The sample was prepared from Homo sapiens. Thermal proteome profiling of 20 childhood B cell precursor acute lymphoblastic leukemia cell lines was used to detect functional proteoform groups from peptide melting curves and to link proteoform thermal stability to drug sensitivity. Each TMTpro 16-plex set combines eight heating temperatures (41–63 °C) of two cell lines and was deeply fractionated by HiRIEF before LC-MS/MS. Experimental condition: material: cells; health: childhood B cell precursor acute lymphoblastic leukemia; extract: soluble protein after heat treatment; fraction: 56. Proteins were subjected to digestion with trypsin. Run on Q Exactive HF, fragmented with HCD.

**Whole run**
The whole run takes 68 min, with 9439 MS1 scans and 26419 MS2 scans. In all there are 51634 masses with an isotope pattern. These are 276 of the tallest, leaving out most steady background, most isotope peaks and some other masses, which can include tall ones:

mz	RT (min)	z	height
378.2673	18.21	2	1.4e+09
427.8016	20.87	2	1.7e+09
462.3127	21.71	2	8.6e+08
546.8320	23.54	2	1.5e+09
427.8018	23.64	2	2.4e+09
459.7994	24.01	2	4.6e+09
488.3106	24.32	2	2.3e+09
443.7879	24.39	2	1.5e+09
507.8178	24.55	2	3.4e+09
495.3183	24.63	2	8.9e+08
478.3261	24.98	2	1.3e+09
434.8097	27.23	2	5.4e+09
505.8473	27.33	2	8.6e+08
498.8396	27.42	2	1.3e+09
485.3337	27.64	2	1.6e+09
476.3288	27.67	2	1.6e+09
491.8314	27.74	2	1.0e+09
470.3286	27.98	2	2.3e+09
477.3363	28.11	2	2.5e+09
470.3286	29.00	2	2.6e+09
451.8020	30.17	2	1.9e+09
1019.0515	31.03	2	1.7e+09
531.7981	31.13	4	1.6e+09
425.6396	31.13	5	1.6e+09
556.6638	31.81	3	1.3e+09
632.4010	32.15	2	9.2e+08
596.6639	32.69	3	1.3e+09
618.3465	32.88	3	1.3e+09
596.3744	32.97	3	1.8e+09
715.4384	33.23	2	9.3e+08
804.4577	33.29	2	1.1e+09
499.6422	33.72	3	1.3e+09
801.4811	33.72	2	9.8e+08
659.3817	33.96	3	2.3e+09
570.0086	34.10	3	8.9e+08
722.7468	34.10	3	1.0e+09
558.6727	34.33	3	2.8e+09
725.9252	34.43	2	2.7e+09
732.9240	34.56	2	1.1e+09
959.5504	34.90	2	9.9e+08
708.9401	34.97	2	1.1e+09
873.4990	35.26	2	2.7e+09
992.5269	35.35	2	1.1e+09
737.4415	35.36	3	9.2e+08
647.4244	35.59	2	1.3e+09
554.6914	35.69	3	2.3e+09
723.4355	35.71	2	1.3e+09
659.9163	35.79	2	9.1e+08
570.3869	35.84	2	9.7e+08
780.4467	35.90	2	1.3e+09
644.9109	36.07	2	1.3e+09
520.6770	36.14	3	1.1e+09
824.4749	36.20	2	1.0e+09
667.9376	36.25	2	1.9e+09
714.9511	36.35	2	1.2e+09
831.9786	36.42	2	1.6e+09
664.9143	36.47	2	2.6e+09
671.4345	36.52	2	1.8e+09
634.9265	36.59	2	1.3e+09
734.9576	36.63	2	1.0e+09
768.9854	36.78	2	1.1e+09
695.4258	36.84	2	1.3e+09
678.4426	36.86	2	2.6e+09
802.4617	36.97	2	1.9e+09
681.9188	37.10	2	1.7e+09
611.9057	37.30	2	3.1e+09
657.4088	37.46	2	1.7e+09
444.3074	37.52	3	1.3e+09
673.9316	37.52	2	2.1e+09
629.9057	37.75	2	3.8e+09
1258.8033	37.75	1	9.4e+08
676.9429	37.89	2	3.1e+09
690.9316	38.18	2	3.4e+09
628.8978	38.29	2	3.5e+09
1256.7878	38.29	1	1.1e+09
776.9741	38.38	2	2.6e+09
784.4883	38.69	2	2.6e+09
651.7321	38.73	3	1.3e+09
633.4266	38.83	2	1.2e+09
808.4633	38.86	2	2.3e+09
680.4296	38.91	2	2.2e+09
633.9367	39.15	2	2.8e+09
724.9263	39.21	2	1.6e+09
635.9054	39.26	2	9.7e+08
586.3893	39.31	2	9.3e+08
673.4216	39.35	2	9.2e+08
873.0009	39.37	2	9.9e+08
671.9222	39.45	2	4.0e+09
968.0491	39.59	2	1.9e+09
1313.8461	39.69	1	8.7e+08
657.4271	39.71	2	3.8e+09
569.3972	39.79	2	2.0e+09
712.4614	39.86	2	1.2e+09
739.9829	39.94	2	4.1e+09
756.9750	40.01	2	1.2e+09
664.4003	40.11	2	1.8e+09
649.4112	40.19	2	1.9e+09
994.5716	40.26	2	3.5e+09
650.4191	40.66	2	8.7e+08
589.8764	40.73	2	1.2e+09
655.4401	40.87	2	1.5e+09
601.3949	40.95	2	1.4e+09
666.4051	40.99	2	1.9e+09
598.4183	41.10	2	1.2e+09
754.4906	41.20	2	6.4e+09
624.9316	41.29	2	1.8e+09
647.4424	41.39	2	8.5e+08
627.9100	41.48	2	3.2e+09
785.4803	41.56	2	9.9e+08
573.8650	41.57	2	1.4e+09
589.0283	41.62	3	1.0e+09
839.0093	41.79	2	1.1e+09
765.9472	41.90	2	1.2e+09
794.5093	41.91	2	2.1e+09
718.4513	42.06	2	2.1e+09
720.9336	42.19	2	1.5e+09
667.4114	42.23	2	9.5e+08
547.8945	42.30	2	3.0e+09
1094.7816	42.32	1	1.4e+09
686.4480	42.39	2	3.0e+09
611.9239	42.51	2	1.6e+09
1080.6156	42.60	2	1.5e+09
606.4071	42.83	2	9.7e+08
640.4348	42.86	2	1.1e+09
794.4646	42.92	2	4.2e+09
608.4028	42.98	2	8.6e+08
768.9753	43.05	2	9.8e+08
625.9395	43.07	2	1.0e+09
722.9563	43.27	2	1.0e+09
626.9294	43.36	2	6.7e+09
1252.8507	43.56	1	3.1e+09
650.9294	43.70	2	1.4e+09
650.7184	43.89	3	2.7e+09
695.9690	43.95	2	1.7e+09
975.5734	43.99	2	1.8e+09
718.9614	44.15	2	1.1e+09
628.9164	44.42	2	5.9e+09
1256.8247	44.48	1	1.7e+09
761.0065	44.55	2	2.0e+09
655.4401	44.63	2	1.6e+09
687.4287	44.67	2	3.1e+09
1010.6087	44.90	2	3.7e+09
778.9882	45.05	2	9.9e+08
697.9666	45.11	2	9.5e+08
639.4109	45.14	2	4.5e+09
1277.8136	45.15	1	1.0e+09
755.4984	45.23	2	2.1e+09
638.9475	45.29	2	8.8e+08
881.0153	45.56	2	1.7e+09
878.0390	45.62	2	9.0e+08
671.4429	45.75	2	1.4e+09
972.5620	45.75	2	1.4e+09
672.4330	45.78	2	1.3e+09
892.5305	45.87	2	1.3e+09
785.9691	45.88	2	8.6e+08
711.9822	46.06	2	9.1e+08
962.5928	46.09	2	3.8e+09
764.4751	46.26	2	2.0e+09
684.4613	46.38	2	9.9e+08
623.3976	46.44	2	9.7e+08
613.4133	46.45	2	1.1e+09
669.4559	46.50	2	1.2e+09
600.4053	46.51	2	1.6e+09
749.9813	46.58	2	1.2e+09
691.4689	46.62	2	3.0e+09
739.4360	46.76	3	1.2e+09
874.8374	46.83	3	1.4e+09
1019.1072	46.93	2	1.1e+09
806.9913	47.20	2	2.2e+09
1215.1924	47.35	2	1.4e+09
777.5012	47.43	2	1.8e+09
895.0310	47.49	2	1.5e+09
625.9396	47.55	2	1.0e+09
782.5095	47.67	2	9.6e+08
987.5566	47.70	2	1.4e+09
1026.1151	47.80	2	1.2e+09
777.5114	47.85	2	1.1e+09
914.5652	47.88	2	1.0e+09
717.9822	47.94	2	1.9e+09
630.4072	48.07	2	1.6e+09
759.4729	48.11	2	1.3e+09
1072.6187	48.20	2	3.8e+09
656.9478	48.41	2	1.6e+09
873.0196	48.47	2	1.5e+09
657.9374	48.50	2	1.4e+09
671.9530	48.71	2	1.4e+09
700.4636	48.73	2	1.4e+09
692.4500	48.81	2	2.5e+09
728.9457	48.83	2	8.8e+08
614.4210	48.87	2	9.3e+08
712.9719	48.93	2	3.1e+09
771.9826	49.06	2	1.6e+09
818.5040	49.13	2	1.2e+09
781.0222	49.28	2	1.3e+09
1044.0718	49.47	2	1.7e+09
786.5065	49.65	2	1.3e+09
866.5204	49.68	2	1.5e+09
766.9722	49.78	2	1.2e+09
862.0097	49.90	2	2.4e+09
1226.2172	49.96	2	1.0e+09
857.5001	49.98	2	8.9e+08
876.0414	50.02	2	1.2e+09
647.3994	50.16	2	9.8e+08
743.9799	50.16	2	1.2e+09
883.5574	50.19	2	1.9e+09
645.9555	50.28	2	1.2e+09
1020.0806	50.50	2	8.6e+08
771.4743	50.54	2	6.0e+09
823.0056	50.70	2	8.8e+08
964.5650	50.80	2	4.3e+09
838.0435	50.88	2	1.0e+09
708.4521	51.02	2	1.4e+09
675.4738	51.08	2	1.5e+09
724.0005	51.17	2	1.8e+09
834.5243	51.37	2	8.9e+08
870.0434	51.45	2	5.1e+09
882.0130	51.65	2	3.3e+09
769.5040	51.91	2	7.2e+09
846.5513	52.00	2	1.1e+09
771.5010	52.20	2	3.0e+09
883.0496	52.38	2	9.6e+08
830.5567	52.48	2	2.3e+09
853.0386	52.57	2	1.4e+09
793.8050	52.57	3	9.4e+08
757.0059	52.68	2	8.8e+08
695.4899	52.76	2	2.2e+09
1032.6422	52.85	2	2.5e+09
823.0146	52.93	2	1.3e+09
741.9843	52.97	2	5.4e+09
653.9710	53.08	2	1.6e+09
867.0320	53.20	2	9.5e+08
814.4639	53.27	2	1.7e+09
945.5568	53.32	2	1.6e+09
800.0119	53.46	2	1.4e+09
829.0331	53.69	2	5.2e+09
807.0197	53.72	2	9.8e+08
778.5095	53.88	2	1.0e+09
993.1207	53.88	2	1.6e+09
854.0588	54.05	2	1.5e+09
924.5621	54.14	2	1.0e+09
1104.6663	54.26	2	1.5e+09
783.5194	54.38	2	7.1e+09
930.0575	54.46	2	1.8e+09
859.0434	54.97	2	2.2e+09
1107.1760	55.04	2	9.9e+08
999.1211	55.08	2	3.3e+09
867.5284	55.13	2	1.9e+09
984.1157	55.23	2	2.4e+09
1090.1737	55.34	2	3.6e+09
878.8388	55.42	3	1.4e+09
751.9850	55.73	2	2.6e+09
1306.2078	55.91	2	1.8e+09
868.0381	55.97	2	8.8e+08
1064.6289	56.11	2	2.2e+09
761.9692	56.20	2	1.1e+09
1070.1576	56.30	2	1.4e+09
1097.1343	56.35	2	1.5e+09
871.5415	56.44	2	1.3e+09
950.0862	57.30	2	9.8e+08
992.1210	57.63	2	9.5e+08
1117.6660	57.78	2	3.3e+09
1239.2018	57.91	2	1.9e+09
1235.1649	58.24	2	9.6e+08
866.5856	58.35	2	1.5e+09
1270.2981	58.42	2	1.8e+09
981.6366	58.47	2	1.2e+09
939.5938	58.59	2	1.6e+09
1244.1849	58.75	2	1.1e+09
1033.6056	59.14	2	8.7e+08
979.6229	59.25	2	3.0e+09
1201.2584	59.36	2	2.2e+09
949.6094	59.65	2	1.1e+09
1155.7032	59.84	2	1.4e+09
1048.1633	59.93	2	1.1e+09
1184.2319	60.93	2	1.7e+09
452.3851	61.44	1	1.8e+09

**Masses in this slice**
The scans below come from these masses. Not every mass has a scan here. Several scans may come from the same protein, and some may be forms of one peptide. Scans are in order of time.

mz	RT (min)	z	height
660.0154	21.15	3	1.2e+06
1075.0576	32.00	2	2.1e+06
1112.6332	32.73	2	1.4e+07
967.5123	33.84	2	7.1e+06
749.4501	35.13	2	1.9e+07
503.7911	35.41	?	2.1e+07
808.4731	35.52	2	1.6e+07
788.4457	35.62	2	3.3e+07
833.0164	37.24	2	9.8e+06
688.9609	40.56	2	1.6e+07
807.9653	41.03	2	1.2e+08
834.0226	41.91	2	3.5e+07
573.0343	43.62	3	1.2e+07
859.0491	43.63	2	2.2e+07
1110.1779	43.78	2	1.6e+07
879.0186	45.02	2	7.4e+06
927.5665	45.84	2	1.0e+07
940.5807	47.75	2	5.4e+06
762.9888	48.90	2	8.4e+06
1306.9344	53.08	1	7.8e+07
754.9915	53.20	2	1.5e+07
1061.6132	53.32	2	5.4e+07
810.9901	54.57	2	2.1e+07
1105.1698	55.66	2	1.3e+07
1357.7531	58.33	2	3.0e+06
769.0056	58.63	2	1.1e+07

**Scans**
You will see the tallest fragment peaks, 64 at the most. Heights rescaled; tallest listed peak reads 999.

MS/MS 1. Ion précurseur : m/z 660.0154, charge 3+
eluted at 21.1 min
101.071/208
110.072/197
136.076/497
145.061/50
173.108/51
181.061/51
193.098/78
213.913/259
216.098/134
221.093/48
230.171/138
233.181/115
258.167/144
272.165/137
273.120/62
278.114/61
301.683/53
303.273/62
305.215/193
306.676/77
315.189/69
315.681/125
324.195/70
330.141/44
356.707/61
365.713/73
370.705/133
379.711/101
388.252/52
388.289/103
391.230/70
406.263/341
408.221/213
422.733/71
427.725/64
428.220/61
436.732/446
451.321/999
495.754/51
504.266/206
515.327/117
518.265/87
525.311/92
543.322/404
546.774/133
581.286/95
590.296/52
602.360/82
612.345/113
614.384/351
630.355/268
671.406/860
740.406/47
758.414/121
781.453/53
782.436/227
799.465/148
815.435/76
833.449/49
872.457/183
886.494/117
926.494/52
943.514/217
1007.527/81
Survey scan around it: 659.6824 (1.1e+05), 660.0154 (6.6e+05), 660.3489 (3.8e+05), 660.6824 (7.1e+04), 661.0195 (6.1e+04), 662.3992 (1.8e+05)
Peaks accounted for:
451.321,y1+ +K[TMTpro]
614.384,y2+ +Y
671.406,y3+ +G
799.465,y4+ +Q
886.494,y5+ +S
943.514,y6+ +G
406.263,b1+ +[TMTpro]-T
543.322,b2+ +H
272.165,b2++
630.355,b3+ +S
315.681,b3++
758.414,b4+ +Q
379.711,b4++
815.435,b5+ +G
408.221,b5++
872.457,b6+ +G
436.732,b6++
518.265,b7++ +Y
546.774,b8++ +G
590.296,b9++ +S
781.453,y4-H2O+
782.436,y4-NH3+
926.494,y6-NH3+
525.311,b2-H2O+
612.345,b3-H2O+
306.676,b3-H2O++
740.406,b4-H2O+
370.705,b4-H2O++
427.725,b6-H2O++
428.220,b6-NH3++
581.286,b9-H2O++
515.327,a2+
602.360,a3+
145.061,internal-GS
193.098,internal-GY-CO
216.098,internal-SQ
221.093,internal-GY
273.120,internal-SQG
278.114,internal-GGY
330.141,internal-SQGG
101.071,imm(Q)
110.072,imm(H)
136.076,imm(Y)
305.215,intact tag
Proposed peptide: [TMTpro]-THSQGGYGSQGYK[TMTpro]
Reliability: 99%
Lower-ranked matches: none close
From: Phenylalanine--tRNA ligase alpha subunit (FARSA, Q9Y285)

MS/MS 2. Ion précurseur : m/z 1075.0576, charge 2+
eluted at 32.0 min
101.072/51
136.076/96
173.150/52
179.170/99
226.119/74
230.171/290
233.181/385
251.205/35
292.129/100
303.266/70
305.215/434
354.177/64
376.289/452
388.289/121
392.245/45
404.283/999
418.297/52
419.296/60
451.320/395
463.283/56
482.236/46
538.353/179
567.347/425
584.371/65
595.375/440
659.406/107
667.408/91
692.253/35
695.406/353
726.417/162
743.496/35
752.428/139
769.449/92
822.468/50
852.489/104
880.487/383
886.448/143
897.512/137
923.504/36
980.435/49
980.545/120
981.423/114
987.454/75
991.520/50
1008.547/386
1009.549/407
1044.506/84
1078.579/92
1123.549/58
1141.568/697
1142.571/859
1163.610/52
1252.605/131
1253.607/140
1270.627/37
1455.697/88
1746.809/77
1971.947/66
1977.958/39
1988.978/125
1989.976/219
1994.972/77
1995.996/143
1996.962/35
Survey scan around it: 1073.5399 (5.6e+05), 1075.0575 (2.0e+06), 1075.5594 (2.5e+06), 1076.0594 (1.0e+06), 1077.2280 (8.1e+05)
Peaks accounted for:
451.320,y1+ +K[TMTpro]
538.353,y2+ +S
595.375,y3+ +G
726.417,y4+ +M
886.448,y5+ +C[Carbamidomethyl]
1044.506,y7+ +GT
1141.568,y8+ +P
404.283,b1+ +[TMTpro]-V
567.347,b2+ +Y
695.406,b3+ +Q
752.428,b4+ +G
880.487,b5+ +Q
1008.547,b6+ +Q
1123.549,y8-H2O+
1252.605,y9-NH3+
991.520,b6-NH3+
376.289,a1+
667.408,a3+
852.489,a5+
980.545,a6+
226.119,internal-QP
292.129,internal-YQ
354.177,internal-QQP
101.072,imm(Q)
136.076,imm(Y)
305.215,intact tag
1009.549,b6+ isotope
1142.571,y8+ isotope
1253.607,y9-NH3+ isotope
Proposed peptide: [TMTpro]-VYQGQQPGTC[Carbamidomethyl]MGSK[TMTpro]
Reliability: 99%
Lower-ranked matches: none close
From: Adenine DNA glycosylase (MUTYH, Q9UIF7)

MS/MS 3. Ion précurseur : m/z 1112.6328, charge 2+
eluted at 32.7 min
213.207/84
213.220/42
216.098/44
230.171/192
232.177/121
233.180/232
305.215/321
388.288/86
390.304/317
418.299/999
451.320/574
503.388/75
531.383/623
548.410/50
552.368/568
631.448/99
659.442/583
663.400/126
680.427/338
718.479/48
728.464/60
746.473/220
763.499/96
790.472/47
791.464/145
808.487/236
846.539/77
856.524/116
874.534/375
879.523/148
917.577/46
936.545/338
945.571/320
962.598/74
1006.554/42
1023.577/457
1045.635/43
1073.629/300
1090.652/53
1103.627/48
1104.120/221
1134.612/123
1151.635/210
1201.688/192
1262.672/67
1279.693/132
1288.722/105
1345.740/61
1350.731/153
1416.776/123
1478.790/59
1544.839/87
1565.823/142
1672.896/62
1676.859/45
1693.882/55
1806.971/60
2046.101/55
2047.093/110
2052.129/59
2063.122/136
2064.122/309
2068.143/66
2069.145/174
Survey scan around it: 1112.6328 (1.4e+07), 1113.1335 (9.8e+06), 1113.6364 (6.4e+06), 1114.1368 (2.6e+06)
Peaks accounted for:
451.320,y1+ +K[TMTpro]
552.368,y2+ +T
680.427,y3+ +Q
808.487,y4+ +Q
879.523,y5+ +A
936.545,y6+ +G
1023.577,y7+ +S
1151.635,y8+ +Q
1279.693,y9+ +Q
1350.731,y10+ +A
1478.790,y11+ +Q
1565.823,y12+ +S
1693.882,y13+ +Q
1806.971,y14+ +L
418.299,b1+ +[TMTpro]-L
531.383,b2+ +L
659.442,b3+ +Q
746.473,b4+ +S
874.534,b5+ +Q
945.571,b6+ +A
1073.629,b7+ +Q
1201.688,b8+ +Q
1288.722,b9+ +S
1345.740,b10+ +G
1416.776,b11+ +A
1544.839,b12+ +Q
1672.896,b13+ +Q
663.400,y3-NH3+
790.472,y4-H2O+
791.464,y4-NH3+
1006.554,y7-NH3+
1134.612,y8-NH3+
1262.672,y9-NH3+
1676.859,y13-NH3+
728.464,b4-H2O+
856.524,b5-H2O+
390.304,a1+
503.388,a2+
631.448,a3+
718.479,a4+
846.539,a5+
917.577,a6+
1045.635,a7+
1103.627,prec-H2O++
1104.120,prec-NH3++
216.098,internal-QS
305.215,intact tag
Proposed peptide: [TMTpro]-LLQSQAQQSGAQQTK[TMTpro]
Reliability: 99%
Lower-ranked matches: none close
From: Septin-11 (SEPTIN11, Q9NVA2)

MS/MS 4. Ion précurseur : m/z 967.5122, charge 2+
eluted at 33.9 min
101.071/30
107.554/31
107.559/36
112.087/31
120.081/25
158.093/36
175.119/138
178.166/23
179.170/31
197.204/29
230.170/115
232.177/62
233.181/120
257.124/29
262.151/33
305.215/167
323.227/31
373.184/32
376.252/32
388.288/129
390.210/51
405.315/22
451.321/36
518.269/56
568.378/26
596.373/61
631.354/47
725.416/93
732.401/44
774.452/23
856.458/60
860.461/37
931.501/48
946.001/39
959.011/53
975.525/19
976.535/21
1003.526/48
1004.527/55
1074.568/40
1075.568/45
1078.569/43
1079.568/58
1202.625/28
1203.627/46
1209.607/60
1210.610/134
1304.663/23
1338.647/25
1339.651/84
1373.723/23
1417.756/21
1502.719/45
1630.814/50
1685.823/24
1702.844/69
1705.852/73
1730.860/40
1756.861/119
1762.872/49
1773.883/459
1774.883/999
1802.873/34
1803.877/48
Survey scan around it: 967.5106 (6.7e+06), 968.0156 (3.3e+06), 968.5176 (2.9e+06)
Peaks accounted for:
175.119,y1+ +R
262.151,y2+ +S
390.210,y3+ +Q
518.269,y4+ +Q
631.354,y5+ +L
732.401,y6+ +T
860.461,y7+ +Q
931.501,y8+ +A
1078.569,y9+ +F
1209.607,y10+ +M
1338.647,y11+ +E
596.373,b2+ +K[TMTpro]Y
725.416,b3+ +E
856.458,b4+ +M
1003.526,b5+ +F
1074.568,b6+ +A
1202.625,b7+ +Q
158.093,y1-NH3+
373.184,y3-NH3+
405.315,a1+
568.378,a2+
975.525,a5+
101.071,imm(Q)
112.087,imm(R-NH3)
120.081,imm(F)
305.215,intact tag
976.535,a5+ isotope
1004.527,b5+ isotope
1075.568,b6+ isotope
Proposed peptide: K[TMTpro]YEMFAQTLQQSR
Reliability: 55%
Lower-ranked matches: [TMTpro]-KYEMFAQTLQQSR (prob. 40%)
These differ only in where the modification sits.
From: Transitional endoplasmic reticulum ATPase (VCP, P55072)

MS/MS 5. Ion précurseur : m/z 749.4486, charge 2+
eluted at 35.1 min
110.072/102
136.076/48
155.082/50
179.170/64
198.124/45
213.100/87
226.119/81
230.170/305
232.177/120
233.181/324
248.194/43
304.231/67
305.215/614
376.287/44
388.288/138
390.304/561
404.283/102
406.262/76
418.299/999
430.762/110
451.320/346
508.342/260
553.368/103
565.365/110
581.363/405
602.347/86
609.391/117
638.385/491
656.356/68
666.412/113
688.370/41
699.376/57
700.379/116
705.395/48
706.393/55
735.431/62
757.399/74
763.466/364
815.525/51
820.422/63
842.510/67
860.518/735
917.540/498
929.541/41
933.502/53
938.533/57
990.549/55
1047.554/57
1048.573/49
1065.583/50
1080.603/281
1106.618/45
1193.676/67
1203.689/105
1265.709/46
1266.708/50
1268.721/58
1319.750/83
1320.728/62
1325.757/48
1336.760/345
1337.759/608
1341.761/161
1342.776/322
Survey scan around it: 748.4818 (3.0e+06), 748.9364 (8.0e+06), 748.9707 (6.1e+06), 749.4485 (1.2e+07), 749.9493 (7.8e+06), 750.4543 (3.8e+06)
Peaks accounted for:
451.320,y1+ +K[TMTpro]
508.342,y2+ +G
609.391,y3+ +T
666.412,y4+ +G
763.466,y5+ +P
860.518,y6+ +P
430.762,y6++
917.540,y7+ +G
1080.603,y8+ +Y
418.299,b1+ +[TMTpro]-L
581.363,b2+ +Y
638.385,b3+ +G
735.431,b4+ +P
842.510,y6-H2O+
390.304,a1+
553.368,a2+
155.082,internal-GP
136.076,imm(Y)
305.215,intact tag
Proposed peptide: [TMTpro]-LYGPPGTGK[TMTpro]
Reliability: 99%
Lower-ranked matches: none close
From: Transitional endoplasmic reticulum ATPase (VCP, P55072) (or a close relative)

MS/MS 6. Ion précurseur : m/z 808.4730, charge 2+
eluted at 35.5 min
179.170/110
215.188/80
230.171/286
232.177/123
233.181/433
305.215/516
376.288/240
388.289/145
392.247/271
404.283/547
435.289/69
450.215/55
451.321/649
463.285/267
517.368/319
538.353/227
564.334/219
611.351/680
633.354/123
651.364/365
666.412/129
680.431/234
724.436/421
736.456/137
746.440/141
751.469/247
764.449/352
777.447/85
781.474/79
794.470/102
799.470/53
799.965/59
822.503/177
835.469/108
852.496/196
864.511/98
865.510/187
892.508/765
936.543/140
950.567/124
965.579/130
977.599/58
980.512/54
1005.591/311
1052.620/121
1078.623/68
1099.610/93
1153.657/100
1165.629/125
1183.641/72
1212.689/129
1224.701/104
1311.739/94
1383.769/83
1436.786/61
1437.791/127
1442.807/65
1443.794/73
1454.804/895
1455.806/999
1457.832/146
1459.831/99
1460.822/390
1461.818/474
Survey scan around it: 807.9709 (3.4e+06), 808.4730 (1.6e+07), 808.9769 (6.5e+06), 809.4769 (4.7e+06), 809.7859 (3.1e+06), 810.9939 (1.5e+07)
Peaks accounted for:
451.321,y1+ +K[TMTpro]
611.351,y2+ +C[Carbamidomethyl]
724.436,y3+ +I
852.496,y4+ +Q
965.579,y5+ +L
1052.620,y6+ +S
1153.657,y7+ +T
1224.701,y8+ +A
392.247,b1+ +[TMTpro]-S
463.285,b2+ +A
564.334,b3+ +T
651.364,b4+ +S
764.449,b5+ +L
892.508,b6+ +Q
1005.591,b7+ +I
1165.629,b8+ +C[Carbamidomethyl]
835.469,y4-NH3+
633.354,b4-H2O+
746.440,b5-H2O+
435.289,a2+
736.456,a5+
864.511,a6+
977.599,a7+
799.470,prec-H2O++
799.965,prec-NH3++
305.215,intact tag
Proposed peptide: [TMTpro]-SATSLQIC[Carbamidomethyl]K[TMTpro]
Reliability: 99%
Lower-ranked matches: none close
From: Leucine-rich repeat-containing protein 47 (LRRC47, Q8N1G4)

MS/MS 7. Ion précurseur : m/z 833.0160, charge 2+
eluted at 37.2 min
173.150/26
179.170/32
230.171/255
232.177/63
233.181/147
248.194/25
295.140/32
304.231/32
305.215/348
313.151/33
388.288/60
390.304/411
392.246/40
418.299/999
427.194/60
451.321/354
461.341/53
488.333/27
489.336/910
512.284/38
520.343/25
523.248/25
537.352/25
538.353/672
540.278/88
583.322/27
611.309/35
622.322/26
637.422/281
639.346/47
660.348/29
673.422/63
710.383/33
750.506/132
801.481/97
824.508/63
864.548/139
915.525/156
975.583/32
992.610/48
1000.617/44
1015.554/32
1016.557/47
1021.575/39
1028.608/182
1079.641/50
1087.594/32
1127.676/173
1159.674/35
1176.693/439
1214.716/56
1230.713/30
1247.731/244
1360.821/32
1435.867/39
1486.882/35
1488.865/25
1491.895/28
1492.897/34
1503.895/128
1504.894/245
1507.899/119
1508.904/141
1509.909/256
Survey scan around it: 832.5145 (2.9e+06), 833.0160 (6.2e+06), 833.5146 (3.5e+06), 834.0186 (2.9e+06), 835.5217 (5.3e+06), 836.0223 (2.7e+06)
Peaks accounted for:
451.321,y1+ +K[TMTpro]
538.353,y2+ +S
637.422,y3+ +V
750.506,y4+ +L
864.548,y5+ +N
992.610,y6+ +Q
1079.641,y7+ +S
1176.693,y8+ +P
1247.731,y9+ +A
418.299,b1+ +[TMTpro]-I
489.336,b2+ +A
673.422,b4+ +PS
801.481,b5+ +Q
915.525,b6+ +N
1028.608,b7+ +L
1127.676,b8+ +V
1214.716,b9+ +S
520.343,y2-H2O+
975.583,y6-NH3+
1159.674,y8-NH3+
1230.713,y9-NH3+
390.304,a1+
461.341,a2+
1000.617,a7+
824.508,prec-NH3++
295.140,internal-PSQ-H2O
313.151,internal-PSQ
427.194,internal-PSQN
540.278,internal-PSQNL
639.346,internal-PSQNLV
305.215,intact tag
Proposed peptide: [TMTpro]-IAPSQNLVSK[TMTpro]
Reliability: 99%
Lower-ranked matches: none close
From: Nuclear receptor coactivator 6 (NCOA6, Q14686)

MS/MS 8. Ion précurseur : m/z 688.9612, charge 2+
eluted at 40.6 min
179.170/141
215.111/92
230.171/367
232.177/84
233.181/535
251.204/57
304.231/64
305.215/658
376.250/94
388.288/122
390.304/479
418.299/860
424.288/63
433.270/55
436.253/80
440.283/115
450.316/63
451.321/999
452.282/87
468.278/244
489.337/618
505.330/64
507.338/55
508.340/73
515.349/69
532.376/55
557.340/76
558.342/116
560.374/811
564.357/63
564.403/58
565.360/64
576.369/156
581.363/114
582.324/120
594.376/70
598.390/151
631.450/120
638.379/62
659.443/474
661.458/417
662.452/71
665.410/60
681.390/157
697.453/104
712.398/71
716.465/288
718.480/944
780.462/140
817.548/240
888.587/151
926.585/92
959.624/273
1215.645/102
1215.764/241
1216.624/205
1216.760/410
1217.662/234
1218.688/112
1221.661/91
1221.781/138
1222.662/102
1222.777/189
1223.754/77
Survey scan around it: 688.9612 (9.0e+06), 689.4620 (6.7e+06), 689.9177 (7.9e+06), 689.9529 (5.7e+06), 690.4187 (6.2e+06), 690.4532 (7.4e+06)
Peaks accounted for:
451.321,y1+ +K[TMTpro]
564.403,y2+ +I
661.458,y3+ +P
718.480,y4+ +G
817.548,y5+ +V
888.587,y6+ +A
959.624,y7+ +A
418.299,b1+ +[TMTpro]-I
489.337,b2+ +A
560.374,b3+ +A
659.443,b4+ +V
716.465,b5+ +G
390.304,a1+
532.376,a3+
631.450,a4+
305.215,intact tag
Proposed peptide: [TMTpro]-IAAVGPIK[TMTpro]
Reliability: 99%
Lower-ranked matches: none close
From: Mitochondrial-processing peptidase subunit beta (PMPCB, O75439)

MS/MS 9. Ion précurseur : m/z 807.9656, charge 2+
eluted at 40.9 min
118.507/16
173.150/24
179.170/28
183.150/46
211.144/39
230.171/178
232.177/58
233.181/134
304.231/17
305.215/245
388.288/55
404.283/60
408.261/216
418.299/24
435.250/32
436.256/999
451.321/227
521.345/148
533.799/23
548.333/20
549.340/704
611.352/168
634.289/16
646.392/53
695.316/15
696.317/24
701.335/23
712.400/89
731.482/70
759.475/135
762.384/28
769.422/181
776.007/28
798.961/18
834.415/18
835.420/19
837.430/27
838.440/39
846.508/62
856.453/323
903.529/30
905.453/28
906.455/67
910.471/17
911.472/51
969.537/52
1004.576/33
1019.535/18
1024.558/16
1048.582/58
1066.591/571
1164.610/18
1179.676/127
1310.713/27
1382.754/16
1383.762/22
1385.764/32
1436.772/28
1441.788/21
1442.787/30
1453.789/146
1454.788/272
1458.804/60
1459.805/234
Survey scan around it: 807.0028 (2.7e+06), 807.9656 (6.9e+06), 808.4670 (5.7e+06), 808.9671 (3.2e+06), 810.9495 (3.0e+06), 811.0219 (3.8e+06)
Peaks accounted for:
451.321,y1+ +K[TMTpro]
611.352,y2+ +C[Carbamidomethyl]
712.400,y3+ +T
769.422,y4+ +G
856.453,y5+ +S
969.537,y6+ +I
1066.591,y7+ +P
533.799,y7++
1179.676,y8+ +L
436.256,b1+ +[TMTpro]-M
549.340,b2+ +L
646.392,b3+ +P
759.475,b4+ +I
846.508,b5+ +S
903.529,b6+ +G
1004.576,b7+ +T
1164.610,b8+ +C[Carbamidomethyl]
838.440,y5-H2O+
1048.582,y7-H2O+
408.261,a1+
521.345,a2+
731.482,a4+
798.961,prec-H2O++
183.150,internal-LP-CO
211.144,internal-LP
305.215,intact tag
Proposed peptide: [TMTpro]-MLPISGTC[Carbamidomethyl]K[TMTpro]
Reliability: 99%
Lower-ranked matches: none close
From: THUMP domain-containing protein 1 (THUMPD1, Q9NXG2)

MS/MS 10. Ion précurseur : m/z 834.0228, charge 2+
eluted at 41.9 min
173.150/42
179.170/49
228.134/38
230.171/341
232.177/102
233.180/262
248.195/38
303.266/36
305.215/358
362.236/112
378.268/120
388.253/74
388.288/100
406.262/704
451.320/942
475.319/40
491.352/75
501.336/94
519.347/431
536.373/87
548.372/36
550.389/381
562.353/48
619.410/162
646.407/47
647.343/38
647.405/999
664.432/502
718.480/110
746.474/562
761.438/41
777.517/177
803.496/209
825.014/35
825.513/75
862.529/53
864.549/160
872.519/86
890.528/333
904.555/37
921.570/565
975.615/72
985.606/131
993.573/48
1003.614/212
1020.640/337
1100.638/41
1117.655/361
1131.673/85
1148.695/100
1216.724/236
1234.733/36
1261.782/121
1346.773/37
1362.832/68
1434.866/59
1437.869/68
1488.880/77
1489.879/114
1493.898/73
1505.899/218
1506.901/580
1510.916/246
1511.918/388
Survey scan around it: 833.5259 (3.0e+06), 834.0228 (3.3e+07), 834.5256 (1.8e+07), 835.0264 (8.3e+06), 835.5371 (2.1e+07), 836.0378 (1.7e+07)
Peaks accounted for:
451.320,y1+ +K[TMTpro]
550.389,y2+ +V
664.432,y3+ +N
777.517,y4+ +L
864.549,y5+ +S
921.570,y6+ +G
1020.640,y7+ +V
1148.695,y8+ +Q
1261.782,y9+ +L
406.262,b1+ +[TMTpro]-T
519.347,b2+ +L
647.405,b3+ +Q
746.474,b4+ +V
803.496,b5+ +G
890.528,b6+ +S
1003.614,b7+ +L
1117.655,b8+ +N
1216.724,b9+ +V
1131.673,y8-NH3+
501.336,b2-H2O+
872.519,b6-H2O+
985.606,b7-H2O+
1100.638,b8-NH3+
378.268,a1+
491.352,a2+
619.410,a3+
718.480,a4+
862.529,a6+
975.615,a7+
825.014,prec-H2O++
825.513,prec-NH3++
228.134,internal-QV
305.215,intact tag
Proposed peptide: [TMTpro]-TLQVGSLNVK[TMTpro]
Reliability: 99%
Lower-ranked matches: none close
From: Hydroxyacylglutathione hydrolase, mitochondrial (HAGH, Q16775)

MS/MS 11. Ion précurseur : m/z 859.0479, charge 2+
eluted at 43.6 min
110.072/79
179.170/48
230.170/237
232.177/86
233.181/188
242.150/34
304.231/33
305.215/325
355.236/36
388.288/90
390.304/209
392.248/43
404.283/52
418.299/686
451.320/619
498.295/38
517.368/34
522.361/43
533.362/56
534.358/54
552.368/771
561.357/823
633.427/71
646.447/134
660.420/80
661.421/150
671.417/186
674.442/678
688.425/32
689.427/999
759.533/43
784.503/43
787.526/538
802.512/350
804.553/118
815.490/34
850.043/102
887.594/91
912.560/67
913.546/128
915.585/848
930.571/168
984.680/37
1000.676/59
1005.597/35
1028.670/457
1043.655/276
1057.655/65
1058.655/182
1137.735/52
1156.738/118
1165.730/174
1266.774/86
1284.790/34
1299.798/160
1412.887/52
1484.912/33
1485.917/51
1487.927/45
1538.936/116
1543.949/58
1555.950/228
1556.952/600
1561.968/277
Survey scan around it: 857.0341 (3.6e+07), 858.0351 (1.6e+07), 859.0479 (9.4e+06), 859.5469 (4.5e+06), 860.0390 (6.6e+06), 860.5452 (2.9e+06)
Peaks accounted for:
451.320,y1+ +K[TMTpro]
552.368,y2+ +T
689.427,y3+ +H
802.512,y4+ +I
930.571,y5+ +Q
1043.655,y6+ +L
1156.738,y7+ +I
1299.798,y8+ +E[Methyl]
418.299,b1+ +[TMTpro]-L
561.357,b2+ +E[Methyl]
674.442,b3+ +I
787.526,b4+ +L
915.585,b5+ +Q
1028.670,b6+ +I
1165.730,b7+ +H
1266.774,b8+ +T
534.358,y2-H2O+
671.417,y3-H2O+
784.503,y4-H2O+
912.560,y5-H2O+
913.546,y5-NH3+
390.304,a1+
533.362,a2+
646.447,a3+
759.533,a4+
887.594,a5+
1000.676,a6+
1137.735,a7+
850.043,prec-H2O++
242.150,internal-LQ
355.236,internal-ILQ
498.295,internal-E[Methyl]ILQ
110.072,imm(H)
305.215,intact tag
Proposed peptide: [TMTpro]-LE[Methyl]ILQIHTK[TMTpro]
Reliability: 90%
Lower-ranked matches: none close
From: Transitional endoplasmic reticulum ATPase (VCP, P55072)

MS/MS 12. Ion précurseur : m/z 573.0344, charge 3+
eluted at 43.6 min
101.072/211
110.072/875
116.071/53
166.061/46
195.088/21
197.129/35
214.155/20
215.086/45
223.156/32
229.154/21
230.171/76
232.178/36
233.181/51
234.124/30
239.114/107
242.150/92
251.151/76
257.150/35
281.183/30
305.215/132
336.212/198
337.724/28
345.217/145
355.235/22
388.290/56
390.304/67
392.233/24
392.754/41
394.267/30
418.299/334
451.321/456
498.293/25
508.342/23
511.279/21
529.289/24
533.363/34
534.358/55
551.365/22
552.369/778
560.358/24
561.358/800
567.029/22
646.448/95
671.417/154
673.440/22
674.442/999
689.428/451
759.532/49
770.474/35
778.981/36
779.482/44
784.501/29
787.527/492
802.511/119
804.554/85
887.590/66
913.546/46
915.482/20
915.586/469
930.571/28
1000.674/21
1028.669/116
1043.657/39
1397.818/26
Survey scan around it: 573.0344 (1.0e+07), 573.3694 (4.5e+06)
The same neutral mass as scan 11, at another charge and at about the same time. Recurring here: that scan's b5+, b6+, y1+, y2+, y3+, y4+, y5+ and y6+.
Peaks accounted for:
451.321,y1+ +K[TMTpro]
552.369,y2+ +T
689.428,y3+ +H
345.217,y3++
802.511,y4+ +I
930.571,y5+ +Q
1043.657,y6+ +L
418.299,b1+ +[TMTpro]-L
561.358,b2+ +E[Methyl]
674.442,b3+ +I
787.527,b4+ +L
915.586,b5+ +Q
1028.669,b6+ +I
534.358,y2-H2O+
671.417,y3-H2O+
336.212,y3-H2O++
784.501,y4-H2O+
392.754,y4-H2O++
913.546,y5-NH3+
390.304,a1+
533.363,a2+
646.448,a3+
759.532,a4+
887.590,a5+
1000.674,a6+
567.029,prec-H2O+++
214.155,internal-LQ-CO
223.156,internal-IH-CO
229.154,internal-E[Methyl]I-CO
239.114,internal-HT
242.150,internal-LQ
251.151,internal-IH
257.150,internal-E[Methyl]I
355.235,internal-ILQ
498.293,internal-E[Methyl]ILQ
101.072,imm(Q)
110.072,imm(H)
305.215,intact tag
Proposed peptide: [TMTpro]-LE[Methyl]ILQIHTK[TMTpro]
Reliability: 90%
Lower-ranked matches: none close
From: Transitional endoplasmic reticulum ATPase (VCP, P55072)

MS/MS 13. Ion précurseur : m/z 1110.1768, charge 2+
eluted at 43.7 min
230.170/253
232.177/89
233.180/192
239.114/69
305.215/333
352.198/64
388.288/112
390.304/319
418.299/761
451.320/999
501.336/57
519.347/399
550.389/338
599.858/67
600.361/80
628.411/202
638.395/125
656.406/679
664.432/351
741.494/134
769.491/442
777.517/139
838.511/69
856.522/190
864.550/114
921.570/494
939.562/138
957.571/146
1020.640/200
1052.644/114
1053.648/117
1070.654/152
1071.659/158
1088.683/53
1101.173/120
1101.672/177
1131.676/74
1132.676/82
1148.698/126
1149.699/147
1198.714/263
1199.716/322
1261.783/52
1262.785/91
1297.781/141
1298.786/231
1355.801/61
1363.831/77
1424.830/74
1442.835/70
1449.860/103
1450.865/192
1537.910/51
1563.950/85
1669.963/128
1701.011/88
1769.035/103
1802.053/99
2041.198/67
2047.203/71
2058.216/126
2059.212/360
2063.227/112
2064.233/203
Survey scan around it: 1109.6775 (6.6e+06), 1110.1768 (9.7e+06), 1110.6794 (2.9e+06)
Peaks accounted for:
451.320,y1+ +K[TMTpro]
550.389,y2+ +V
664.432,y3+ +N
777.517,y4+ +L
864.550,y5+ +S
921.570,y6+ +G
1020.640,y7+ +V
1148.698,y8+ +Q
1261.783,y9+ +L
1449.860,y11+ +ST
418.299,b1+ +[TMTpro]-I
519.347,b2+ +T
656.406,b3+ +H
769.491,b4+ +L
856.522,b5+ +S
957.571,b6+ +T
1070.654,b7+ +L
1198.714,b8+ +Q
599.858,b8++
1297.781,b9+ +V
1131.676,y8-NH3+
501.336,b2-H2O+
638.395,b3-H2O+
838.511,b5-H2O+
939.562,b6-H2O+
1052.644,b7-H2O+
390.304,a1+
628.411,a3+
741.494,a4+
239.114,internal-TH
352.198,internal-THL
305.215,intact tag
600.361,b8++ isotope
1053.648,b7-H2O+ isotope
1071.659,b7+ isotope
1132.676,y8-NH3+ isotope
1149.699,y8+ isotope
1199.716,b8+ isotope
1262.785,y9+ isotope
1298.786,b9+ isotope
1450.865,y11+ isotope
Proposed peptide: [TMTpro]-ITHLSTLQVGSLNVK[TMTpro] with an M+1 precursor
Reliability: 99%
Lower-ranked matches: none close
From: Hydroxyacylglutathione hydrolase, mitochondrial (HAGH, Q16775)

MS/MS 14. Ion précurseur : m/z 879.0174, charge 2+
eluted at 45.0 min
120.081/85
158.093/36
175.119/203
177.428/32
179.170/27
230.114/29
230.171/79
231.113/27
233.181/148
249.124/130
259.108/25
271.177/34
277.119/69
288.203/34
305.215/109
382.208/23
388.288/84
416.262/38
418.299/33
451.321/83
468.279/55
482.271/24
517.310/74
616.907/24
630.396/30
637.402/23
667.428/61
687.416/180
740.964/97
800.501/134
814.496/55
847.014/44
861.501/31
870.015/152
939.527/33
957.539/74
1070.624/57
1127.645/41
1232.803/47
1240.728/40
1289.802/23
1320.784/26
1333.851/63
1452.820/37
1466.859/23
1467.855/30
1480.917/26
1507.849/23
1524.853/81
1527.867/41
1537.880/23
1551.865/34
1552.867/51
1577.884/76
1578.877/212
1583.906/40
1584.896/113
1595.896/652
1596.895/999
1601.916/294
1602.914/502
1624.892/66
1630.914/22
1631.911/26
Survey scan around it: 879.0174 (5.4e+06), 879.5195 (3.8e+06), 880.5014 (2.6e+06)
Peaks accounted for:
175.119,y1+ +R
288.203,y2+ +L
416.262,y3+ +Q
517.310,y4+ +T
630.396,y5+ +I
687.416,y6+ +G
800.501,y7+ +L
1232.803,y8+ +K[TMTpro]
616.907,y8++
1333.851,y9+ +T
667.428,y9++
1480.917,y10+ +F
740.964,y10++
814.496,y11++ +F
277.119,b2+ +EF
957.539,b5+ +FTK[TMTpro]
1070.624,b6+ +L
1127.645,b7+ +G
1240.728,b8+ +I
158.093,y1-NH3+
271.177,y2-NH3+
259.108,b2-H2O+
939.527,b5-H2O+
1452.820,b10-NH3+
249.124,a2+
870.015,prec-H2O++
120.081,imm(F)
305.215,intact tag
Proposed peptide: EFFTK[TMTpro]LGITQLR
Reliability: 99%
Lower-ranked matches: none close
From: Phenylalanine--tRNA ligase alpha subunit (FARSA, Q9Y285)

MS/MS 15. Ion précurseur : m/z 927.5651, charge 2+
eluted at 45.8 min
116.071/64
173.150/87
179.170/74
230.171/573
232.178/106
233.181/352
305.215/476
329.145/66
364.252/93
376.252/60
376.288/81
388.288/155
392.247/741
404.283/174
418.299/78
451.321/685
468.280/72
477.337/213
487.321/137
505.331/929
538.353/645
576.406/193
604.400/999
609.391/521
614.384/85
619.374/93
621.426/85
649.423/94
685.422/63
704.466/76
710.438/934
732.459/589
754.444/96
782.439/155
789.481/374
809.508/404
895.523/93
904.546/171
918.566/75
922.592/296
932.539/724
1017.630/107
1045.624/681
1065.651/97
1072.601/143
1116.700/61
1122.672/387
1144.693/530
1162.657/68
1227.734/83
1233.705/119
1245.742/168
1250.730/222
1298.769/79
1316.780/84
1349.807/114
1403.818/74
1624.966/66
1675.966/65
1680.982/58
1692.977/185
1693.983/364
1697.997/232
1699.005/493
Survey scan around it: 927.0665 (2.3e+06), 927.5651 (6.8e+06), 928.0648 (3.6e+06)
Peaks accounted for:
451.321,y1+ +K[TMTpro]
538.353,y2+ +S
609.391,y3+ +A
710.438,y4+ +T
809.508,y5+ +V
922.592,y6+ +L
1065.651,y7+ +E[Methyl]
1122.672,y8+ +G
1250.730,y9+ +Q
1349.807,y10+ +V
392.247,b1+ +[TMTpro]-S
505.331,b2+ +L
604.400,b3+ +V
732.459,b4+ +Q
789.481,b5+ +G
932.539,b6+ +E[Methyl]
1045.624,b7+ +L
1144.693,b8+ +V
1245.742,b9+ +T
1316.780,b10+ +A
1403.818,b11+ +S
1233.705,y9-NH3+
487.321,b2-H2O+
1227.734,b9-H2O+
1298.769,b10-H2O+
364.252,a1+
477.337,a2+
576.406,a3+
704.466,a4+
904.546,a6+
1017.630,a7+
1116.700,a8+
918.566,prec-H2O++
329.145,internal-QGE[Methyl]
305.215,intact tag
Proposed peptide: [TMTpro]-SLVQGE[Methyl]LVTASK[TMTpro]
Reliability: 90%
Lower-ranked matches: none close
From: Alpha-adducin (ADD1, P35611)

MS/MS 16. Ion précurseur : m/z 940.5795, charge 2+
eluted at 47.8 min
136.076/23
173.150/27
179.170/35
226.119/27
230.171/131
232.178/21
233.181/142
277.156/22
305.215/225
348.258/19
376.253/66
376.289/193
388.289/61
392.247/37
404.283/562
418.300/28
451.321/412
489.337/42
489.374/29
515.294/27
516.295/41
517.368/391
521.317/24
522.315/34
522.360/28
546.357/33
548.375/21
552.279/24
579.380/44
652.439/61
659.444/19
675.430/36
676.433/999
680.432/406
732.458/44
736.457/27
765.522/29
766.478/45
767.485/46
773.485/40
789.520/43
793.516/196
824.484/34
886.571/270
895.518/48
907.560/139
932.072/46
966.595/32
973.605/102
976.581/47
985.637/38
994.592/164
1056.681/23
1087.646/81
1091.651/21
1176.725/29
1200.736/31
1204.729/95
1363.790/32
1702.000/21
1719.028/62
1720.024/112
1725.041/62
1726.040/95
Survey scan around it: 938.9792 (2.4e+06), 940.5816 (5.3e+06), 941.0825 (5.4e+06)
Peaks accounted for:
451.321,y1+ +K[TMTpro]
579.380,y2+ +Q
676.433,y3+ +P
789.520,y4+ +L
886.571,y5+ +P
973.605,y6+ +S
1087.646,y7+ +N
1200.736,y8+ +I
1363.790,y9+ +Y
404.283,b1+ +[TMTpro]-V
517.368,b2+ +I
680.432,b3+ +Y
793.516,b4+ +I
907.560,b5+ +N
994.592,b6+ +S
1091.651,b7+ +P
1204.729,b8+ +L
976.581,b6-H2O+
376.289,a1+
489.374,a2+
652.439,a3+
765.522,a4+
966.595,a6+
932.072,prec-NH3++
226.119,internal-PQ
277.156,internal-IY
136.076,imm(Y)
305.215,intact tag
Proposed peptide: [TMTpro]-VIYINSPLPQK[TMTpro]
Reliability: 99%
Lower-ranked matches: none close
From: Little elongation complex subunit 2 (ICE2, Q659A1)

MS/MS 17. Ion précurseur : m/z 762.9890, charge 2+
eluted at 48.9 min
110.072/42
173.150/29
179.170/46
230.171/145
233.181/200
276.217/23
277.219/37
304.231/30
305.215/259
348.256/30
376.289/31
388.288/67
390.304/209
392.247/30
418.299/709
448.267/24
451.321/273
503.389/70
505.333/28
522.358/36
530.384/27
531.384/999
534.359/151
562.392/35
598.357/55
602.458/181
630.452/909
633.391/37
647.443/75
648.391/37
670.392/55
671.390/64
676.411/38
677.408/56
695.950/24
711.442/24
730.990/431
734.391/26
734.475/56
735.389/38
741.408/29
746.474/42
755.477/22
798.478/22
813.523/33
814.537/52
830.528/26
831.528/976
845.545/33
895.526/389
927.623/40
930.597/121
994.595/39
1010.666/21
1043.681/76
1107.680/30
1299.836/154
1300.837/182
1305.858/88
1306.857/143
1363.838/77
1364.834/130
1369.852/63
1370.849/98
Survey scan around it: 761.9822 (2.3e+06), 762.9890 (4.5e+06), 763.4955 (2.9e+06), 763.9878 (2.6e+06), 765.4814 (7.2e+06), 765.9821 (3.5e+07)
Peaks accounted for:
451.321,y1+ +K[TMTpro]
598.357,y2+ +M[Oxidation]
711.442,y3+ +L
798.478,y4+ +S
895.526,y5+ +P
448.267,y5++
994.595,y6+ +V
1107.680,y7+ +L
418.299,b1+ +[TMTpro]-L
531.384,b2+ +L
630.452,b3+ +V
814.537,b5+ +PS
927.623,b6+ +L
534.359,y2-CH4SO+
647.443,y3-CH4SO+
734.475,y4-CH4SO+
831.528,y5-CH4SO+
930.597,y6-CH4SO+
1043.681,y7-CH4SO+
1010.666,b7-CH4SO+
390.304,a1+
503.389,a2+
602.458,a3+
730.990,prec-CH4SO++
305.215,intact tag
Proposed peptide: [TMTpro]-LLVPSLM[Oxidation]K[TMTpro]
Reliability: 99%
Lower-ranked matches: none close
From: Ubiquitin conjugation factor E4 B (UBE4B, O95155)

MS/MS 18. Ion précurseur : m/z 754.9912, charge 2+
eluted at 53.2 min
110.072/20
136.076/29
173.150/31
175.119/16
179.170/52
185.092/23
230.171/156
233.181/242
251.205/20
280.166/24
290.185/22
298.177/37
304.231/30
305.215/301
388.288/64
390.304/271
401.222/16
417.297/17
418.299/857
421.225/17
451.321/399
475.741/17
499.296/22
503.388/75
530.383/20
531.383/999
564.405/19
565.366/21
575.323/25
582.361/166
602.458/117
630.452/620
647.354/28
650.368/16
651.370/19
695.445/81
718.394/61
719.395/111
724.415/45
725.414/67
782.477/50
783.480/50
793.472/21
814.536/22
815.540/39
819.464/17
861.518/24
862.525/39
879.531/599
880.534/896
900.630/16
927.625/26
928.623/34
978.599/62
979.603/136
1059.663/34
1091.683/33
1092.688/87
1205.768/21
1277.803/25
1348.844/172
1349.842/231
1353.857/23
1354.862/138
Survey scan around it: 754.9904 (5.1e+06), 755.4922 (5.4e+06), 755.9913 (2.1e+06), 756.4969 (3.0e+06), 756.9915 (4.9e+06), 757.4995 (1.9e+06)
Relative to scan 17, this peptide measures about 16.00 Da lighter. The peaks in common include scan 17's b1+, b2+, b3+, b5+, b6+ and y1+. Moved by the same mass: that scan's y2+ to 582.361, y3+ to 695.445, y4+ to 782.477, y5+ to 879.531, y6+ to 978.599.
Peaks accounted for:
451.321,y1+ +K[TMTpro]
582.361,y2+ +M
695.445,y3+ +L
782.477,y4+ +S
879.531,y5+ +P
978.599,y6+ +V
1091.683,y7+ +L
418.299,b1+ +[TMTpro]-L
531.383,b2+ +L
630.452,b3+ +V
814.536,b5+ +PS
927.625,b6+ +L
861.518,y5-H2O+
390.304,a1+
503.388,a2+
602.458,a3+
185.092,internal-PS
280.166,internal-PSL-H2O
298.177,internal-PSL
305.215,intact tag
783.480,y4+ isotope
Proposed peptide: [TMTpro]-LLVPSLMK[TMTpro]
Reliability: 99%
Lower-ranked matches: none close
From: Ubiquitin conjugation factor E4 B (UBE4B, O95155)

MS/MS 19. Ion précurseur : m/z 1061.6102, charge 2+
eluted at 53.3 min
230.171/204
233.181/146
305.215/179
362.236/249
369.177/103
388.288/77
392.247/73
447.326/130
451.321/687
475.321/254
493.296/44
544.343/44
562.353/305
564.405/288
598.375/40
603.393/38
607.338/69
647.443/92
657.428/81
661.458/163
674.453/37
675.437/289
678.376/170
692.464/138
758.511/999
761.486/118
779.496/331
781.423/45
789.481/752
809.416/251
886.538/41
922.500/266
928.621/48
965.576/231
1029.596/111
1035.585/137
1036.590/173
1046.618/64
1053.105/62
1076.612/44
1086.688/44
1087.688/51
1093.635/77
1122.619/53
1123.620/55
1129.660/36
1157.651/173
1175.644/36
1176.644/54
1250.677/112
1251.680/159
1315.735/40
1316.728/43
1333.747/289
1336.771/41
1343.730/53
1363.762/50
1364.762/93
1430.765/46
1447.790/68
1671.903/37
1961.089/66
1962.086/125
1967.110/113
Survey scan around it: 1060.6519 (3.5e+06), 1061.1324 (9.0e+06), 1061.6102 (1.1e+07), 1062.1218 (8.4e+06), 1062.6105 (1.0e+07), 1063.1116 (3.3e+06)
Peaks accounted for:
451.321,y1+ +K[TMTpro]
564.405,y2+ +L
692.464,y3+ +Q
779.496,y4+ +S
965.576,y5+ +W
1093.635,y6+ +Q
1333.747,y8+ +PE[Methyl]
1447.790,y9+ +N
362.236,b1+ +[TMTpro]-G
475.321,b2+ +I
562.353,b3+ +S
675.437,b4+ +L
789.481,b5+ +N
886.538,b6+ +P
1029.596,b7+ +E[Methyl]
1157.651,b8+ +Q
1343.730,b9+ +W
1430.765,b10+ +S
1671.903,b12+ +QL
674.453,y3-H2O+
761.486,y4-H2O+
1076.612,y6-NH3+
1315.735,y8-H2O+
1316.728,y8-NH3+
544.343,b3-H2O+
657.428,b4-H2O+
447.326,a2+
647.443,a4+
1129.660,a8+
1053.105,prec-NH3++
369.177,internal-PE[Methyl]Q
305.215,intact tag
Proposed peptide: [TMTpro]-GISLNPE[Methyl]QWSQLK[TMTpro]
Reliability: 90%
Lower-ranked matches: none close
From: Activated RNA polymerase II transcriptional coactivator p15 (SUB1, P53999)

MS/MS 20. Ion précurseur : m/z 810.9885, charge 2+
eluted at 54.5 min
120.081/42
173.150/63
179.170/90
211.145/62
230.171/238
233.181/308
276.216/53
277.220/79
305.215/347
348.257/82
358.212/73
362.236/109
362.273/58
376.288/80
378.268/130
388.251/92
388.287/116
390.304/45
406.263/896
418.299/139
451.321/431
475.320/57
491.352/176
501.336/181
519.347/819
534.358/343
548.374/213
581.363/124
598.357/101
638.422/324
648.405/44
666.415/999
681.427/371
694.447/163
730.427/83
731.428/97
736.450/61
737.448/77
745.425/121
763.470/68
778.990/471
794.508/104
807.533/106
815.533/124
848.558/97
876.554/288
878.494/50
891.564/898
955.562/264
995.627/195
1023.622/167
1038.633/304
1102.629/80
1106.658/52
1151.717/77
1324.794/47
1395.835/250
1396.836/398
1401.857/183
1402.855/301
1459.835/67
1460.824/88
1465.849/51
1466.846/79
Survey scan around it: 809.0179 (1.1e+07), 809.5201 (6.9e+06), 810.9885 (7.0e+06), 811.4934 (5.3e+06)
Peaks accounted for:
451.321,y1+ +K[TMTpro]
598.357,y2+ +M[Oxidation]
745.425,y3+ +F
955.562,y5+ +PL
1102.629,y6+ +F
406.263,b1+ +[TMTpro]-T
519.347,b2+ +I
666.415,b3+ +F
763.470,b4+ +P
876.554,b5+ +L
1023.622,b6+ +F
534.358,y2-CH4SO+
681.427,y3-CH4SO+
794.508,y4-CH4SO+
891.564,y5-CH4SO+
1038.633,y6-CH4SO+
1151.717,y7-CH4SO+
501.336,b2-H2O+
648.405,b3-H2O+
1106.658,b7-CH4SO+
378.268,a1+
491.352,a2+
638.422,a3+
848.558,a5+
995.627,a6+
778.990,prec-CH4SO++
211.145,internal-PL
358.212,internal-IFP
120.081,imm(F)
305.215,intact tag
Proposed peptide: [TMTpro]-TIFPLFM[Oxidation]K[TMTpro]
Reliability: 99%
Lower-ranked matches: none close
From: Beta-catenin-like protein 1 (CTNNBL1, Q8WYA6)

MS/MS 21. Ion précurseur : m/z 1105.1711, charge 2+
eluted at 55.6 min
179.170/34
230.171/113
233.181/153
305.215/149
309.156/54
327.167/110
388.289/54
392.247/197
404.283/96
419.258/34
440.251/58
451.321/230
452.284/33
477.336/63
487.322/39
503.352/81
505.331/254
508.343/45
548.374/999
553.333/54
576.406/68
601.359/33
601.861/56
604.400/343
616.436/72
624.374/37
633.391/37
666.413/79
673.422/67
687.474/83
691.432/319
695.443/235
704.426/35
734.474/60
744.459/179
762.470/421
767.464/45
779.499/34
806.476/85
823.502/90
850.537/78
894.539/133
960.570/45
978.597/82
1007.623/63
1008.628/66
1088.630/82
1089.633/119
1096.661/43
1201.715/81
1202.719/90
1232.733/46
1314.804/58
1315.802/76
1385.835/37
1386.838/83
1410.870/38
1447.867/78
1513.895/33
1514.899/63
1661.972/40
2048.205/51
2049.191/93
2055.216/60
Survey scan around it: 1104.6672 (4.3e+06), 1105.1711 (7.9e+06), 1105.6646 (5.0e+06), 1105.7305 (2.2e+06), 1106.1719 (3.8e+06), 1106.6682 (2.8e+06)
Peaks accounted for:
451.321,y1+ +K[TMTpro]
548.374,y2+ +P
695.443,y3+ +F
823.502,y4+ +Q
894.539,y5+ +A
1007.623,y6+ +L
392.247,b1+ +[TMTpro]-S
505.331,b2+ +L
604.400,b3+ +V
691.432,b4+ +S
762.470,b5+ +A
960.570,b7+ +PT
1088.630,b8+ +Q
1201.715,b9+ +I
1314.804,b10+ +L
1385.835,b11+ +A
1513.895,b12+ +Q
806.476,y4-NH3+
487.322,b2-H2O+
673.422,b4-H2O+
744.459,b5-H2O+
477.336,a2+
576.406,a3+
734.474,a5+
309.156,internal-PTQ-H2O
327.167,internal-PTQ
440.251,internal-PTQI
553.333,internal-PTQIL
624.374,internal-PTQILA
305.215,intact tag
1008.628,y6+ isotope
1089.633,b8+ isotope
1202.719,b9+ isotope
1315.802,b10+ isotope
1386.838,b11+ isotope
1514.899,b12+ isotope
Proposed peptide: [TMTpro]-SLVSAPTQILAQFPK[TMTpro] with an M+1 precursor
Reliability: 99%
Lower-ranked matches: none close
From: BRCA2-interacting transcriptional repressor EMSY (EMSY, Q7Z589)

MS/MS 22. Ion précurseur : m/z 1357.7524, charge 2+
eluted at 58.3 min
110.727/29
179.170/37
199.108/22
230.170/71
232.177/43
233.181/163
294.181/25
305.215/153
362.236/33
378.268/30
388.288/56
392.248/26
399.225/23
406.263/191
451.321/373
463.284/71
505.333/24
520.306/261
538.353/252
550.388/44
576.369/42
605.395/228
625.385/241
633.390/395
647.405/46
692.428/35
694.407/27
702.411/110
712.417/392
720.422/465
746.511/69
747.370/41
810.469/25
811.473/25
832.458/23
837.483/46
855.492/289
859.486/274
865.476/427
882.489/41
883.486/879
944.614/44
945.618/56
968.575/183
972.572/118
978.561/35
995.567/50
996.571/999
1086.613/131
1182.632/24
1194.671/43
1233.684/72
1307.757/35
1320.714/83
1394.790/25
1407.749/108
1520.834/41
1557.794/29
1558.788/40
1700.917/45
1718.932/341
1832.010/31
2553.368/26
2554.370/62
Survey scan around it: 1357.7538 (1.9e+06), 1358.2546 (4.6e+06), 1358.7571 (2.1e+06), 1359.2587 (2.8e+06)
Peaks accounted for:
451.321,y1+ +K[TMTpro]
538.353,y2+ +S
625.385,y3+ +S
712.417,y4+ +S
859.486,y5+ +F
972.572,y6+ +L
1086.613,y7+ +N
1233.684,y8+ +F
1320.714,y9+ +S
1407.749,y10+ +S
1520.834,y11+ +L
1718.932,y13+ +PT
1832.010,y14+ +I
406.263,b1+ +[TMTpro]-T
463.284,b2+ +G
520.306,b3+ +G
633.390,b4+ +I
720.422,b5+ +S
883.486,b6+ +Y
996.571,b7+ +I
1194.671,b9+ +PT
1307.757,b10+ +L
1394.790,b11+ +S
694.407,y4-H2O+
1700.917,y13-H2O+
702.411,b5-H2O+
865.476,b6-H2O+
978.561,b7-H2O+
378.268,a1+
605.395,a4+
692.428,a5+
855.492,a6+
968.575,a7+
199.108,internal-PT
399.225,internal-PTLS
305.215,intact tag
Proposed peptide: [TMTpro]-TGGISYIPTLSSFNLFSSSK[TMTpro]
Reliability: 99%
Lower-ranked matches: none close
From: Purine nucleoside phosphorylase LACC1 (LACC1, Q8IV20)

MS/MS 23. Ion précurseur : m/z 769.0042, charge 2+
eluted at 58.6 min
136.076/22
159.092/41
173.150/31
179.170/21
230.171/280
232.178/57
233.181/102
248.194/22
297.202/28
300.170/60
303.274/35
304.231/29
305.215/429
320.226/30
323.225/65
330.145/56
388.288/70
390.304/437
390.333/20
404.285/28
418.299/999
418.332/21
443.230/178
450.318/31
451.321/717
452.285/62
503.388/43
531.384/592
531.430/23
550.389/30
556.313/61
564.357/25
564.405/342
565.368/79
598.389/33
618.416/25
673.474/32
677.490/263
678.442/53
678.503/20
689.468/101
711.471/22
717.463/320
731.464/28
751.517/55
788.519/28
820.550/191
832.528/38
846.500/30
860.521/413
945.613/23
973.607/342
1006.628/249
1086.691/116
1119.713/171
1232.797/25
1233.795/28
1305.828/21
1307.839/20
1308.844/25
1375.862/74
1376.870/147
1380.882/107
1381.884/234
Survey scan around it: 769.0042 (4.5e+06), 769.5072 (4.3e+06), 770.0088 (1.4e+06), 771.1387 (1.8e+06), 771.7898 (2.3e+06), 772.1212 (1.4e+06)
Peaks accounted for:
451.321,y1+ +K[TMTpro]
564.405,y2+ +I
677.490,y3+ +L
820.550,y4+ +E[Methyl]
1006.628,y5+ +W
1119.713,y6+ +I
418.299,b1+ +[TMTpro]-I
531.384,b2+ +I
717.463,b3+ +W
860.521,b4+ +E[Methyl]
973.607,b5+ +L
1086.691,b6+ +I
390.304,a1+
503.388,a2+
689.468,a3+
832.528,a4+
945.613,a5+
300.170,internal-IW
330.145,internal-WE[Methyl]
443.230,internal-IWE[Methyl]
556.313,internal-IWE[Methyl]L
159.092,imm(W)
305.215,intact tag
Proposed peptide: [TMTpro]-IIWE[Methyl]LIK[TMTpro]
Reliability: 90%
Lower-ranked matches: none close
From: Isocitrate dehydrogenase [NADP] cytoplasmic (IDH1, O75874)

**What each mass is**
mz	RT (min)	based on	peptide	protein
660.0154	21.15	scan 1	[TMTpro]-THSQGGYGSQGYK[TMTpro]	FARSA
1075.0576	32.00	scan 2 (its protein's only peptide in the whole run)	[TMTpro]-VYQGQQPGTC[Carbamidomethyl]MGSK[TMTpro]	MUTYH (rests on one peptide)
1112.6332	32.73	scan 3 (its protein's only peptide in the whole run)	[TMTpro]-LLQSQAQQSGAQQTK[TMTpro]	SEPTIN11 (rests on one peptide)
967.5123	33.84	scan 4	K[TMTpro]YEMFAQTLQQSR (site uncertain)	VCP
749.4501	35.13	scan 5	[TMTpro]-LYGPPGTGK[TMTpro]	VCP (or a close relative)
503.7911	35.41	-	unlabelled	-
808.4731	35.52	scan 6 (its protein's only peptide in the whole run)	[TMTpro]-SATSLQIC[Carbamidomethyl]K[TMTpro]	LRRC47 (rests on one peptide)
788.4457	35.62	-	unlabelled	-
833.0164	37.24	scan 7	[TMTpro]-IAPSQNLVSK[TMTpro]	NCOA6
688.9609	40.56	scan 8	[TMTpro]-IAAVGPIK[TMTpro]	PMPCB
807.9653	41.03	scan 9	[TMTpro]-MLPISGTC[Carbamidomethyl]K[TMTpro]	THUMPD1
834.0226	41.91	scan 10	[TMTpro]-TLQVGSLNVK[TMTpro]	HAGH
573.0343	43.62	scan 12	[TMTpro]-LE[Methyl]ILQIHTK[TMTpro]	VCP
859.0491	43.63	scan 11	[TMTpro]-LE[Methyl]ILQIHTK[TMTpro]	VCP
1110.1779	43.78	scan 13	[TMTpro]-ITHLSTLQVGSLNVK[TMTpro] with an M+1 precursor	HAGH
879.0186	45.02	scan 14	EFFTK[TMTpro]LGITQLR	FARSA
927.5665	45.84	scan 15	[TMTpro]-SLVQGE[Methyl]LVTASK[TMTpro]	ADD1
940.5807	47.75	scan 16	[TMTpro]-VIYINSPLPQK[TMTpro]	ICE2
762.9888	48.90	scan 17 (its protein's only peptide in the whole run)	[TMTpro]-LLVPSLM[Oxidation]K[TMTpro]	UBE4B (rests on one peptide)
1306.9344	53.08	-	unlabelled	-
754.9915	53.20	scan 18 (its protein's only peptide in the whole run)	[TMTpro]-LLVPSLMK[TMTpro]	UBE4B (rests on one peptide)
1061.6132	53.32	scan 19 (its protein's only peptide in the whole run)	[TMTpro]-GISLNPE[Methyl]QWSQLK[TMTpro]	SUB1 (rests on one peptide)
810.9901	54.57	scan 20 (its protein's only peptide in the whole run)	[TMTpro]-TIFPLFM[Oxidation]K[TMTpro]	CTNNBL1 (rests on one peptide)
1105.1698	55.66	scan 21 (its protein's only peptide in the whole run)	[TMTpro]-SLVSAPTQILAQFPK[TMTpro] with an M+1 precursor	EMSY (rests on one peptide)
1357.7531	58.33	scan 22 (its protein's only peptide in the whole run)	[TMTpro]-TGGISYIPTLSSFNLFSSSK[TMTpro]	LACC1 (rests on one peptide)
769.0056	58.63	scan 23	[TMTpro]-IIWE[Methyl]LIK[TMTpro]	IDH1

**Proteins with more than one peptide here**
- Scans 1 and 14: 2 peptides of Phenylalanine--tRNA ligase alpha subunit (FARSA, Q9Y285). These scans cover residues 299-311 and 393-404 of its 508 residues.
- Scans 4, 5, 11 and 12: 3 peptides of Transitional endoplasmic reticulum ATPase (VCP, P55072). These scans cover residues 243-251, 378-386 and 754-766 of its 806 residues. 1 of the peptides could also come from a close relative.
- Scans 10 and 13: 2 peptides of Hydroxyacylglutathione hydrolase, mitochondrial (HAGH, Q16775). These scans cover residues 137-151 of its 308 residues.